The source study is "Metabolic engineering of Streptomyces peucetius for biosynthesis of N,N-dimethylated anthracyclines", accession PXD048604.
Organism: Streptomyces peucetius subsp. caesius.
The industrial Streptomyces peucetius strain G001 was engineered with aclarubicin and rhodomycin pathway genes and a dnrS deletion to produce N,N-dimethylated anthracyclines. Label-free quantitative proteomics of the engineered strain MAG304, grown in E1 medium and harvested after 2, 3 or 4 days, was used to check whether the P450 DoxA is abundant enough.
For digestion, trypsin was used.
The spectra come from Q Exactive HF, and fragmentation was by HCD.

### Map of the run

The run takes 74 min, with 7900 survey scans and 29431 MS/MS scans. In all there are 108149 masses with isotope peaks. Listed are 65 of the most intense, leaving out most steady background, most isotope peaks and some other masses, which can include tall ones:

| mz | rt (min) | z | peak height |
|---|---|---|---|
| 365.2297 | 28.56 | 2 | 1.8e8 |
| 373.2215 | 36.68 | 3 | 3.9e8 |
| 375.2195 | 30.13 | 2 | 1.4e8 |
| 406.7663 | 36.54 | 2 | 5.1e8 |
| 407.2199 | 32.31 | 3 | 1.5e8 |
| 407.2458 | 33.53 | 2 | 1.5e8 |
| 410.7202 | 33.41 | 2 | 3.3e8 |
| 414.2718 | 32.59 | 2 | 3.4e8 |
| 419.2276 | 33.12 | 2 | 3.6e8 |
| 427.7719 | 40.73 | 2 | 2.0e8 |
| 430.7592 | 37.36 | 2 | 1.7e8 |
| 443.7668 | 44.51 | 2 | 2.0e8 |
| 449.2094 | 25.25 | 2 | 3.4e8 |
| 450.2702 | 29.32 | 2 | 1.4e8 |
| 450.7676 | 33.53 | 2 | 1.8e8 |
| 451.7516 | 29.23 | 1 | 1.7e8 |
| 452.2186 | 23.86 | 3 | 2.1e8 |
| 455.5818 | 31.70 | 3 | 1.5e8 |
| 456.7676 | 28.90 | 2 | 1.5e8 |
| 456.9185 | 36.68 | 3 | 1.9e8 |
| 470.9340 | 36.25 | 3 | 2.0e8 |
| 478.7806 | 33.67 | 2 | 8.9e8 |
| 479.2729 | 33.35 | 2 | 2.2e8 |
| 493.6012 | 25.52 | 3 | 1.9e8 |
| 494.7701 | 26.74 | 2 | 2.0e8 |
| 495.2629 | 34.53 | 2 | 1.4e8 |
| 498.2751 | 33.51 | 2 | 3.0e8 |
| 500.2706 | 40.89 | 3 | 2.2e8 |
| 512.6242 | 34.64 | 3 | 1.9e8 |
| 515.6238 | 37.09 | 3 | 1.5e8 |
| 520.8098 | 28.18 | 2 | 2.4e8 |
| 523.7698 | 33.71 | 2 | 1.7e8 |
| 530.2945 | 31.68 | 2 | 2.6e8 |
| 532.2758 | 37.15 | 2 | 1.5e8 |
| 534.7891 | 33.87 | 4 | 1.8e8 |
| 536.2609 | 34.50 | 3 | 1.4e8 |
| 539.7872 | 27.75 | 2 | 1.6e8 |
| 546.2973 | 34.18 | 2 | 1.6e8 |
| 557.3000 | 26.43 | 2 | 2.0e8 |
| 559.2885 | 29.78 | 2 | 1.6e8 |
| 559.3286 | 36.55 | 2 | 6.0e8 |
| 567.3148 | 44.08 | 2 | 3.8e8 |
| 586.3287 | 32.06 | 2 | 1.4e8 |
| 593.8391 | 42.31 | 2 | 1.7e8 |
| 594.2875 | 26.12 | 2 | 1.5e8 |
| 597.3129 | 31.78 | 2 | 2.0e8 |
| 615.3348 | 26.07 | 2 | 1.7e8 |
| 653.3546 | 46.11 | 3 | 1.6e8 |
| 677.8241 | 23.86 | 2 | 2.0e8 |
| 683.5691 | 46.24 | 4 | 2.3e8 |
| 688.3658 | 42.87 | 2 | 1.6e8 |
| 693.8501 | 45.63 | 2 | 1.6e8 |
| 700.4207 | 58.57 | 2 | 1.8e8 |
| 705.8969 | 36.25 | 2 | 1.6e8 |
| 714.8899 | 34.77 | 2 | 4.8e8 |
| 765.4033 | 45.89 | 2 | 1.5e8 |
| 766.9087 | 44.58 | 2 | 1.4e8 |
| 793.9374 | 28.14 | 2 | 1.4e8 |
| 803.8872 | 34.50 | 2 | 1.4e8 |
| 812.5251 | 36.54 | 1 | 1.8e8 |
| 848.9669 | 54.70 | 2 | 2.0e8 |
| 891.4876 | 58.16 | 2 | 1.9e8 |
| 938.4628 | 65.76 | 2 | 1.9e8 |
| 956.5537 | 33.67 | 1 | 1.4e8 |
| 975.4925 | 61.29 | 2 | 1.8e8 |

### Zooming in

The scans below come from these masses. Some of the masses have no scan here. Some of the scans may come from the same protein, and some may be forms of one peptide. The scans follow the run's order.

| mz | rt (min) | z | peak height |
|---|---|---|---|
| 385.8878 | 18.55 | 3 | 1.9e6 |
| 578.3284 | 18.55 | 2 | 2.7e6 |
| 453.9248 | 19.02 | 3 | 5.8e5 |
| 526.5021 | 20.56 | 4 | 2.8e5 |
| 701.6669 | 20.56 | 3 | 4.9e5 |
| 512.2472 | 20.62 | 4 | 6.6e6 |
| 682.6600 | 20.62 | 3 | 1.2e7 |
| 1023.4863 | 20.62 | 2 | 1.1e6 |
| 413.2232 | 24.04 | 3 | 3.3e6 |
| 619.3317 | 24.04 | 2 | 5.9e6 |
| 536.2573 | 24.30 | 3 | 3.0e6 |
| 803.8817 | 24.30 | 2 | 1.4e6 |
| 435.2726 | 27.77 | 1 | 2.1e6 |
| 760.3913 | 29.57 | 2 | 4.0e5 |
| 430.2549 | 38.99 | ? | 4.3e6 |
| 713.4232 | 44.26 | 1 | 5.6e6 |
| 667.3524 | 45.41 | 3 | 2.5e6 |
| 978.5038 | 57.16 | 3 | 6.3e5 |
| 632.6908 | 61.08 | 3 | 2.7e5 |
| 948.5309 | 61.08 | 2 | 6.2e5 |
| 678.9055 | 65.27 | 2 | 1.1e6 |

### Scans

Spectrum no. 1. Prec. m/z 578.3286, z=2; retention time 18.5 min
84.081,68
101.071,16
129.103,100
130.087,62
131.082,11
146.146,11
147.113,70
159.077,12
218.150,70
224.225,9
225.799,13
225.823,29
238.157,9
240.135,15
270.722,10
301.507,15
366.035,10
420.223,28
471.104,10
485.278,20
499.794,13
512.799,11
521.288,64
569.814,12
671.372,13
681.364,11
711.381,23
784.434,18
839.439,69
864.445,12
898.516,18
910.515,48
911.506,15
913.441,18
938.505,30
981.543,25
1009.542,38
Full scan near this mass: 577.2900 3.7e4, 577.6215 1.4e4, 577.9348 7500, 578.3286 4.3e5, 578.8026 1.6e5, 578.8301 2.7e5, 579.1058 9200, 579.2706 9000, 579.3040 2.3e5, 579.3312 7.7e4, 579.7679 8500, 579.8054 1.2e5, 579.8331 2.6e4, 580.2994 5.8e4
Leading candidate: ASVARPEQVAK (confidence 0.99)
Annotated peaks:
ion	m/z
immonium K-NH3	84.081
immonium Q	101.071
y1-H2O	129.103
y1-NH3	130.087
a2	131.082
y1	147.113
b2	159.077
y2	218.150
b3-H2O	240.135
b8^2	420.223
b5	485.278
parent-NH3^2	569.814
y6	671.372
b7	711.381
b8	839.439
y8	898.516
a9	910.515
b9	938.505
a10	981.543
b10	1009.542

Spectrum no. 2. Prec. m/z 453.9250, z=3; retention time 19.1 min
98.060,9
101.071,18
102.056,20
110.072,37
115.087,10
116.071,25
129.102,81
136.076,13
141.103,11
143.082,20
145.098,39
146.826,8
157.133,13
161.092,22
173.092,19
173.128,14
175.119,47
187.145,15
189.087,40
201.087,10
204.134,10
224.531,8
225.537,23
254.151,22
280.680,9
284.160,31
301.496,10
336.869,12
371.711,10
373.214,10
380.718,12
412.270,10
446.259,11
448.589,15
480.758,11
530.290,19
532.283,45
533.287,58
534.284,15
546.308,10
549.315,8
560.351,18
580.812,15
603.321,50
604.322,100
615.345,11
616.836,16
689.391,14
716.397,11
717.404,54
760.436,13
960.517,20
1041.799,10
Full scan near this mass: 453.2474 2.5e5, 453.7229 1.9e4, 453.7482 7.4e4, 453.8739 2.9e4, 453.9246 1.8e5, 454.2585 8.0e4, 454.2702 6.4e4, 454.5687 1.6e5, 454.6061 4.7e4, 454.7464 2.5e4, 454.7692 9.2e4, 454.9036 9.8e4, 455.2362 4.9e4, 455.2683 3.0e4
Leading candidate: no confident match

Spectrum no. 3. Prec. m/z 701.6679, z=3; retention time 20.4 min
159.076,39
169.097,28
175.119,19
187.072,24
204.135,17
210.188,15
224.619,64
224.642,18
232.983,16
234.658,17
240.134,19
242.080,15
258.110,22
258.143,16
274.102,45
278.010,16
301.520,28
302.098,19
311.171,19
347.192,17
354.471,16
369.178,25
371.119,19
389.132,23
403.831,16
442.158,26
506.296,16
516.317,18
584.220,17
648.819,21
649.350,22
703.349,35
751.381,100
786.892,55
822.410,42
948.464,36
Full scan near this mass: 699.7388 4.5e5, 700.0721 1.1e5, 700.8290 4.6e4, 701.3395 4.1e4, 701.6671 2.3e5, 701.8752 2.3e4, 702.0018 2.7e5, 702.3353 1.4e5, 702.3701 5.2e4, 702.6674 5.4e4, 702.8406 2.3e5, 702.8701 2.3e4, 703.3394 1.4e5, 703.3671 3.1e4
Leading candidate: TGDDAAAPAAEK[+57.0215]AESADKAEK (confidence 0.30); alternatively TGDDAAAPAAE[+57.0215]KAESADKAEK (confidence 0.05); alternatively none of these (confidence 0.65)
Annotated peaks (first sequence):
ion	m/z
b2	159.076
internal AP	169.097
internal DA	187.072
internal AAP	240.134
internal DAA	258.110
y2-H2O	258.143
b3	274.102
internal DDA	302.098
internal AAAP	311.171
y3	347.192
internal PAAE	369.178
b4-H2O	371.119
b4	389.132
b5-H2O	442.158
b7-H2O	584.220
y14^2	751.381
y15^2	786.892
y16^2	822.410
y9	948.464

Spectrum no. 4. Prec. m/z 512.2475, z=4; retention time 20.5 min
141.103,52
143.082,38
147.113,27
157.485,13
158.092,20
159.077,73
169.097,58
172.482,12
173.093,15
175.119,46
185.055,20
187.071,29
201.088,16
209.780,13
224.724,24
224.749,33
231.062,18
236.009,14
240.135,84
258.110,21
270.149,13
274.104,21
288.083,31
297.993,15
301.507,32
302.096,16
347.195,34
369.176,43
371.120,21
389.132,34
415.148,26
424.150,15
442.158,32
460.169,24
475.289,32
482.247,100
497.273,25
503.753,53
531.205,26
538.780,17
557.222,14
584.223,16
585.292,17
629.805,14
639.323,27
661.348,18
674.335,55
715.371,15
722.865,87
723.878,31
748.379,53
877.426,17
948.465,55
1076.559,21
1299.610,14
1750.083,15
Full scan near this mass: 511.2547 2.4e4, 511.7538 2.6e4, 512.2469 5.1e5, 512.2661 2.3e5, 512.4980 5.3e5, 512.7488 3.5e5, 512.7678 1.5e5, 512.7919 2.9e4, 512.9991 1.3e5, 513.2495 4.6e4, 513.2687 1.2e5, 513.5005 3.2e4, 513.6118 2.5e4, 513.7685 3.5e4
Leading candidate: TGDDAAAPAAEKAESADKAEK (confidence 0.99)
Annotated peaks:
ion	m/z
internal AP-CO	141.103
internal AA	143.082
y1	147.113
b2	159.077
internal AP	169.097
internal AE-CO	173.093
internal DA	187.071
internal AE	201.088
internal DD	231.062
internal AAP	240.135
internal DAA	258.110
b3	274.104
internal GDD	288.083
internal DDA	302.096
y3	347.195
internal PAAE	369.176
b4-H2O	371.120
b4	389.132
b5-H2O	442.158
b5	460.169
y4	475.289
y14^3	482.247
internal PAAEK	497.273
b6	531.205
y10^2	538.780
b7-H2O	584.223
y12-H2O^2	629.805
y6	661.348
y13^2	674.335
y14^2	722.865
y7	748.379
y8	877.426
y9	948.465
y10	1076.559

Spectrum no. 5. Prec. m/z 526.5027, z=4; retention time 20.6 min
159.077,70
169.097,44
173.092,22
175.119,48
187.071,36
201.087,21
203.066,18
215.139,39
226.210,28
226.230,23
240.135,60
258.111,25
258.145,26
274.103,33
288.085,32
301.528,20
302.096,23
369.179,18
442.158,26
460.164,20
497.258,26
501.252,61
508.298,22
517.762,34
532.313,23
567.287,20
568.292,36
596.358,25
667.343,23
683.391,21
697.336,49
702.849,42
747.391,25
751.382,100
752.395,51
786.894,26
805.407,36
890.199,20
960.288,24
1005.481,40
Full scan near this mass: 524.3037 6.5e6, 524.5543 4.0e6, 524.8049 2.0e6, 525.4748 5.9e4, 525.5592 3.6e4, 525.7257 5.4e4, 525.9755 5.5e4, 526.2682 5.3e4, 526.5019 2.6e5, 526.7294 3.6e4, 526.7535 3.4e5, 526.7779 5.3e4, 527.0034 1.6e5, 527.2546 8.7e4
Relative to scan 4, the neutral mass is about 57.02 Da heavier. The peaks in common include scan 4's b2, b3 and b5. Moved by the same mass, divided by the ion's charge: that scan's y4 to 532.313, y7 to 805.407, y9 to 1005.481, y10^2 to 567.287, y13^2 to 702.849.
Leading candidate: TGDDAAAPAAEKAESADK[+57.0215]AEK (confidence 0.65); alternatively none of these (confidence 0.35)
Annotated peaks:
ion	m/z
b2	159.077
internal AP	169.097
internal AE-CO	173.092
internal DA	187.071
internal AE	201.087
internal AAP	240.135
y2-H2O	258.145
b3	274.103
internal DDA	302.096
internal PAAE	369.179
b5-H2O	442.158
b5	460.164
y14^3	501.252
y4	532.313
y10^2	567.287
y12^2	667.343
y13^2	702.849
y14^2	751.382
y15^2	786.894
y7	805.407
y9	1005.481

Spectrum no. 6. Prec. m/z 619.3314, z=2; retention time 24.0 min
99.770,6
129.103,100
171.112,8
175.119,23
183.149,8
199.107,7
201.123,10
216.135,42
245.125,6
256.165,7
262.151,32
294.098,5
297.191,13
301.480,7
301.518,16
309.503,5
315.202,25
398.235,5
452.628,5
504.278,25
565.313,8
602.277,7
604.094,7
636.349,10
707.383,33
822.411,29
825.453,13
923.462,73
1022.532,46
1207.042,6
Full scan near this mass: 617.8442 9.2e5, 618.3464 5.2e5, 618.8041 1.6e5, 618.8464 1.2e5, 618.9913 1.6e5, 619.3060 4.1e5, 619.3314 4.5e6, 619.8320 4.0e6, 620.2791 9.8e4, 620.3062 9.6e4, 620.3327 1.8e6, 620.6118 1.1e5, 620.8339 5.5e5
Leading candidate: SKVTDAAYQVR (confidence 0.99)
Annotated peaks:
ion	m/z
y1	175.119
b2-NH3	199.107
internal VT	201.123
b2	216.135
b3-H2O	297.191
b3	315.202
b4-H2O	398.235
y4	565.313
y5	636.349
y6	707.383
y7	822.411
y8	923.462
y9	1022.532

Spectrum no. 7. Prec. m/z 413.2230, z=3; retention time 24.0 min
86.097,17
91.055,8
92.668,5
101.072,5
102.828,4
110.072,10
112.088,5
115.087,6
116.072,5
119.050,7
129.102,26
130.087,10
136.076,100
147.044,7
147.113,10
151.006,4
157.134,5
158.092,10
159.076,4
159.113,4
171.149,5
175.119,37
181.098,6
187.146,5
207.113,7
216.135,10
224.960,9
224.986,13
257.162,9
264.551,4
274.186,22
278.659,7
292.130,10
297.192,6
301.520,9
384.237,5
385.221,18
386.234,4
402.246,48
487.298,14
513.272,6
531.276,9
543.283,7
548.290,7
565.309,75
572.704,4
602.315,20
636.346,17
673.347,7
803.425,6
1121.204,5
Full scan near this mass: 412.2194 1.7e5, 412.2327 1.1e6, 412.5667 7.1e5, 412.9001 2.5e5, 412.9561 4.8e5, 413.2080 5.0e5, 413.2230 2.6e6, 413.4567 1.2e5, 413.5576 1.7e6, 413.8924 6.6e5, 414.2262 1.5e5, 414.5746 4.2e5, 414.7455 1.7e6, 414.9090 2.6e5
Same neutral mass as scan 6, in a different charge state and at about the same time. Shared peaks include scan 6's b2, y1, y4 and y5.
Leading candidate: SKVTDAAYQVR (confidence 0.98)
Annotated peaks:
ion	m/z
immonium Q	101.072
immonium R-NH3	112.088
immonium Y	136.076
y1-NH3	158.092
y1	175.119
b2	216.135
y2-NH3	257.162
y2	274.186
internal YQ	292.130
b3-H2O	297.192
y3-H2O	384.237
y3-NH3	385.221
y3	402.246
b5-H2O	513.272
b5	531.276
y4	565.309
b6	602.315
y5	636.346
b7	673.347

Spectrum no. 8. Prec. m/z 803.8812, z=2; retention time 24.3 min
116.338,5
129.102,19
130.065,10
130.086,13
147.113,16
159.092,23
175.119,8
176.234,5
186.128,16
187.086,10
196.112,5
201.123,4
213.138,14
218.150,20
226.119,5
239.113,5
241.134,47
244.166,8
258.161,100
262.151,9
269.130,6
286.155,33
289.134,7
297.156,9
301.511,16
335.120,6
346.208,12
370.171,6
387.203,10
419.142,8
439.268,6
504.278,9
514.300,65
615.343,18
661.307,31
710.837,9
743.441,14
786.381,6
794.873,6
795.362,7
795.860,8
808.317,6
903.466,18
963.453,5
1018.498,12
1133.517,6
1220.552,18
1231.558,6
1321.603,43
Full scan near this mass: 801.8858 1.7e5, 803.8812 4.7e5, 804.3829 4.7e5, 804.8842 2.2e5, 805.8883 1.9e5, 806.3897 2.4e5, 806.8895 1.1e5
Leading candidate: WVTSDDC[+57.0215]KTPAGAAK (confidence 0.99)
Annotated peaks:
ion	m/z
y1-H2O	129.102
y1-NH3	130.086
y1	147.113
immonium W	159.092
y2-NH3	201.123
y2	218.150
internal PAG	226.119
a2	258.161
b2	286.155
internal C[+57.0215]K	289.134
internal PAGA	297.156
y4	346.208
b3	387.203
internal TSDD	419.142
y6	514.300
y7	615.343
y13^2	661.307
y14^2	710.837
y8	743.441
parent-H2O^2	794.873
parent-NH3^2	795.362
parent-NH3^2 13C	795.860
y9	903.466
y10	1018.498
y11	1133.517
y12	1220.552
y13	1321.603

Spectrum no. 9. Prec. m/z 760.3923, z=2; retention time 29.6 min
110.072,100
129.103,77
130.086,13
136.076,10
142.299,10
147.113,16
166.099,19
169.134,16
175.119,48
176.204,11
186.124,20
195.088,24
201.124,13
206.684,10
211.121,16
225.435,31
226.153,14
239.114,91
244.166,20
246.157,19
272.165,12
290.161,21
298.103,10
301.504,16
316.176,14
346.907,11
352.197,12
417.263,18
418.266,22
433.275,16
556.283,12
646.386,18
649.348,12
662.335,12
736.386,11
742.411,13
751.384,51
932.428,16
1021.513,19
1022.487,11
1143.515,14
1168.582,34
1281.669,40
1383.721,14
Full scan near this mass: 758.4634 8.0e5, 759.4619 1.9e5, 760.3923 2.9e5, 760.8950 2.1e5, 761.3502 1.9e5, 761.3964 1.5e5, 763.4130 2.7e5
Leading candidate: HTIFGEVSSETGKK (confidence 0.99)
Annotated peaks:
ion	m/z
immonium H	110.072
y1-H2O	129.103
y1-NH3	130.086
y1	147.113
internal GK	186.124
a2	211.121
b2	239.114
b3	352.197
y4	433.275
b5	556.283
y6	649.348
y7	736.386
parent-H2O^2	751.384
y10	1021.513
y11	1168.582
y12	1281.669

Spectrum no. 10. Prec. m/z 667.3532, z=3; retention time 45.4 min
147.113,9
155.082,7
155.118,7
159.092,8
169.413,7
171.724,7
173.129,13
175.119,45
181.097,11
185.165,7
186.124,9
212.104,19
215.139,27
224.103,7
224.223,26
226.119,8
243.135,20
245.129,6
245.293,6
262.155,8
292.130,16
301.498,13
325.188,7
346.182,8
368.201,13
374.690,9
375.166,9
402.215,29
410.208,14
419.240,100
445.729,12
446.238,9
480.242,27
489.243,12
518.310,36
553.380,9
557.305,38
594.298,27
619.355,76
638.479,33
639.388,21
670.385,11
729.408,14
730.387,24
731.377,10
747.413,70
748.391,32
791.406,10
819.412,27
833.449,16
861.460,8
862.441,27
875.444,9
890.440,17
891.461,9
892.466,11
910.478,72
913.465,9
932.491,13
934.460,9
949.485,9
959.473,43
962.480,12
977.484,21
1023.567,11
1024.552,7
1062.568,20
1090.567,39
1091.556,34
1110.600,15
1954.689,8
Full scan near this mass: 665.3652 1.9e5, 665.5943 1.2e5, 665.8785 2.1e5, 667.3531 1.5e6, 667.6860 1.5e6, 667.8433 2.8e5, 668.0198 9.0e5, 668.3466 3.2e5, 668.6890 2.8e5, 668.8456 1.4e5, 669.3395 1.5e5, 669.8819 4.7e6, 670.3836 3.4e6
Leading candidate: NPRPEPGAASLYQTVPFR (confidence 0.99)
Annotated peaks:
ion	m/z
internal PG	155.082
y1	175.119
b2	212.104
internal PGA	226.119
internal PF	245.129
internal YQ	292.130
b6^2	346.182
b3	368.201
b7^2	374.690
y3-NH3	402.215
b8^2	410.208
y3	419.240
b9^2	445.729
b10-H2O^2	480.242
b10^2	489.243
y4	518.310
b5	594.298
y5	619.355
y6-H2O	729.408
y6-NH3	730.387
y6	747.413
b15^2	791.406
b8	819.412
b9	890.440
y7-H2O	892.466
y7	910.478
b17^2	913.465
a10	949.485
b10-H2O	959.473
b10	977.484
y8	1023.567
a11	1062.568
b11	1090.567
y9	1110.600

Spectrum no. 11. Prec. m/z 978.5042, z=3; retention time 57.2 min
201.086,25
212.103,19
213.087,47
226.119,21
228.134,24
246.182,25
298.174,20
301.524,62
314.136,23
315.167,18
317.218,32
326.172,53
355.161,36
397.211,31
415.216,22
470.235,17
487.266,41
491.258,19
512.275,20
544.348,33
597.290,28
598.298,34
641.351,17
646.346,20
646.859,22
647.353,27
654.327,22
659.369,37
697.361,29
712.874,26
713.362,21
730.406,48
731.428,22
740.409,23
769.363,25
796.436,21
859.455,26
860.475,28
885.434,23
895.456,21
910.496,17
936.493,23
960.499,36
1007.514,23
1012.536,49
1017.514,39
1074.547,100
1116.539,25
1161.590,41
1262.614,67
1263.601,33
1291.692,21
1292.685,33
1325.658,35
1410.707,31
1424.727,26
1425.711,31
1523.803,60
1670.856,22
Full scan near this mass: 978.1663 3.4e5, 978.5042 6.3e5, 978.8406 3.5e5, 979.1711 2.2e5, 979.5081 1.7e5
Leading candidate: ETLAEALGARPSEVVFTSGGTEADNLAVK isolated at M+1 (confidence 0.99)
Annotated peaks:
ion	m/z
internal AE	201.086
b2-H2O	213.087
internal NL	228.134
y2	246.182
internal PSE	314.136
y3	317.218
b3-H2O	326.172
b4-H2O	397.211
b4	415.216
internal RPSE	470.235
y5	544.348
b6-H2O	597.290
b6-H2O 13C	598.298
y6-H2O	641.351
b13-H2O^2	654.327
y6	659.369
b14^2	712.874
y7	730.406
y8	859.455
y9	960.499
b10	1012.536
y10	1017.514
y11	1074.547
y12	1161.590
y13	1262.614
b13	1325.658
b14	1424.727
b15	1523.803
b16	1670.856

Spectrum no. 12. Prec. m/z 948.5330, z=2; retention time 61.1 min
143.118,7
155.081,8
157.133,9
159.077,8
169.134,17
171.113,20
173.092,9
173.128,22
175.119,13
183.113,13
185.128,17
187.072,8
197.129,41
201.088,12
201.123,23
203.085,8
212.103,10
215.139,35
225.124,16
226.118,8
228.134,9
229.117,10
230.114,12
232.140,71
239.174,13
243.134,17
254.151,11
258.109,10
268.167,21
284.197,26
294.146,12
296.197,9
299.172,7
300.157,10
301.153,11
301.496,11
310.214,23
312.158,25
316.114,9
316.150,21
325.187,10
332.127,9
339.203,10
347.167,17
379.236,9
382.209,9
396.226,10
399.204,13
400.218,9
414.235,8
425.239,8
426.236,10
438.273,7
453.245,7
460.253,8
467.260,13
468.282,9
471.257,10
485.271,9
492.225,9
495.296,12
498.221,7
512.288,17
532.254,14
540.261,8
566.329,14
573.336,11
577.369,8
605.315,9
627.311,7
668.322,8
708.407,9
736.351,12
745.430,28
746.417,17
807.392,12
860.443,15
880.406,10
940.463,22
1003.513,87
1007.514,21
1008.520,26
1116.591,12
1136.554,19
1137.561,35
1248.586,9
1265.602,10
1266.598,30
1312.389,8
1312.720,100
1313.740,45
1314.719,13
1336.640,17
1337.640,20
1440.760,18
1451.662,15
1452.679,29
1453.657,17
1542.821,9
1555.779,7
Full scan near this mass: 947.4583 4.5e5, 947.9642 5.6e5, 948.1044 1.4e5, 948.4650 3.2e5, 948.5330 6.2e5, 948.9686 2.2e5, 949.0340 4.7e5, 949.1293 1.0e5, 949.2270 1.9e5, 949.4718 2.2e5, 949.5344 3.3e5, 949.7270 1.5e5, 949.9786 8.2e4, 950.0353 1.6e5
Leading candidate: VALATGAPVIPVAMIDTEK (confidence 0.99)
Annotated peaks:
ion	m/z
a2	143.118
b2	171.113
internal ATG-H2O	212.103
internal GAP	226.118
internal ATG	230.114
internal APV	268.167
b3	284.197
internal ATGA	301.153
internal PVI	310.214
internal GAPV	325.187
internal PVAM	399.204
b5-H2O	438.273
y4	492.225
b6-H2O	495.296
internal PVAMI	512.288
b7-H2O	566.329
internal PVIPVA	577.369
y5	605.315
y6	736.351
y7	807.392
y9	1003.513
y10	1116.591
y12	1312.720
Probable second peptide in the scan: ELSLDAEEFDTALIDGR (2+), giving y1 175.119, y2 232.140, b2 243.134, y3 347.167, y4 460.253, y5 573.336, y8 860.443, y9 1007.514, y10 1136.554, y11 1265.602, y12 1336.640, y13 1451.662

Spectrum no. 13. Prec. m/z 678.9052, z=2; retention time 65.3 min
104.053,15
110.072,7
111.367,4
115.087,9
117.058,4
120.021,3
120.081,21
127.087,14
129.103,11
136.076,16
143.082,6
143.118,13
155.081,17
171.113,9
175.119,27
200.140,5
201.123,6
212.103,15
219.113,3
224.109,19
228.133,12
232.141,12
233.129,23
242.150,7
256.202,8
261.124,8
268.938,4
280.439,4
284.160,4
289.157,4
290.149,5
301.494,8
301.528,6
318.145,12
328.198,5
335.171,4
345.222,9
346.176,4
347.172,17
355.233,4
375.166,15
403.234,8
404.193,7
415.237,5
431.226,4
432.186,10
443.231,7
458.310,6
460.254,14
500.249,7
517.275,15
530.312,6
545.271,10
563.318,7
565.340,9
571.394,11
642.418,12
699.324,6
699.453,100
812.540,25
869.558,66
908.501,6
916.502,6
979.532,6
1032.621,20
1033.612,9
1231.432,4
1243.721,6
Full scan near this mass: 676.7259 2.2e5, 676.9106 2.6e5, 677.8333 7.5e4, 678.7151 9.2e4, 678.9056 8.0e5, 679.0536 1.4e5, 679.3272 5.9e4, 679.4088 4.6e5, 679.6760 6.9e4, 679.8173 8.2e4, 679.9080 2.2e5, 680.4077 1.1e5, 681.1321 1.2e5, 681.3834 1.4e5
Leading candidate: IGGPYGIGALLLGR (confidence 0.99)
Annotated peaks:
ion	m/z
internal GP-CO	127.087
immonium Y	136.076
a2	143.118
internal GP	155.081
b2	171.113
y1	175.119
a3	200.140
internal GGP	212.103
b3	228.133
y2	232.141
internal PY-CO	233.129
internal IGA	242.150
internal PY	261.124
internal GPY	318.145
y3-NH3	328.198
y3	345.222
internal IGAL	355.233
internal GGPY	375.166
internal PYGI	431.226
y4	458.310
a6	517.275
b6	545.271
y11^2	565.340
y5	571.394
y7	699.453
y8	812.540
y9	869.558
y10	1032.621
y13	1243.721

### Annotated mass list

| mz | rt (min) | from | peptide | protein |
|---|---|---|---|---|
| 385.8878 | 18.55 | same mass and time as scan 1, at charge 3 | ASVARPEQVAK | - |
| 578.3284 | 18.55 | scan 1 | ASVARPEQVAK | - |
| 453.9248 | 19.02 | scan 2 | unlabelled | - |
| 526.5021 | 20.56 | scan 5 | TGDDAAAPAAEKAESADK[+57.0215]AEK (uncertain) | - |
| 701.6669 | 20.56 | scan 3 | TGDDAAAPAAEK[+57.0215]AESADKAEK (only a guess) | - |
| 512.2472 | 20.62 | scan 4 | TGDDAAAPAAEKAESADKAEK | - |
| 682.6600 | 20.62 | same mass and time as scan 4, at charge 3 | TGDDAAAPAAEKAESADKAEK | - |
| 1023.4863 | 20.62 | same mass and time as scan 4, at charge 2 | TGDDAAAPAAEKAESADKAEK | - |
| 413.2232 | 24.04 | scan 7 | SKVTDAAYQVR | - |
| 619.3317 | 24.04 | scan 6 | SKVTDAAYQVR | - |
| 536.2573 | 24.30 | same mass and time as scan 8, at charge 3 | WVTSDDC[+57.0215]KTPAGAAK | - |
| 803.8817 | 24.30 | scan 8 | WVTSDDC[+57.0215]KTPAGAAK | - |
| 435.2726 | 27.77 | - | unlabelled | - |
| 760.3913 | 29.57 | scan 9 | HTIFGEVSSETGKK | - |
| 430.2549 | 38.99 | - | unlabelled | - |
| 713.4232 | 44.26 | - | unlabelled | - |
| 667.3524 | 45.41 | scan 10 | NPRPEPGAASLYQTVPFR | - |
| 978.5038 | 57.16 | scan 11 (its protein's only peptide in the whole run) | ETLAEALGARPSEVVFTSGGTEADNLAVK isolated at M+1 | Cysteine desulfurase (A0ABY6ICX7) (rests on one peptide) |
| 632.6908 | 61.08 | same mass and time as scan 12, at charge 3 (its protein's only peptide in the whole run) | VALATGAPVIPVAMIDTEK | 1-acyl-sn-glycerol-3-phosphate acyltransferase (A0ABY6IHG3) (rests on one peptide) |
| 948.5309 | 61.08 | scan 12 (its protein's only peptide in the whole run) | VALATGAPVIPVAMIDTEK | 1-acyl-sn-glycerol-3-phosphate acyltransferase (A0ABY6IHG3) (rests on one peptide) |
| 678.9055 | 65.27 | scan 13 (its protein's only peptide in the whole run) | IGGPYGIGALLLGR | Cysteine desulfurase (A0ABY6ICX7) (rests on one peptide) |

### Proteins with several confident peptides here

- Scans 11 and 13: 2 peptides of Cysteine desulfurase (OGH68_25905, A0ABY6ICX7). These scans cover residues 49-77 and 207-220 of its 387 residues.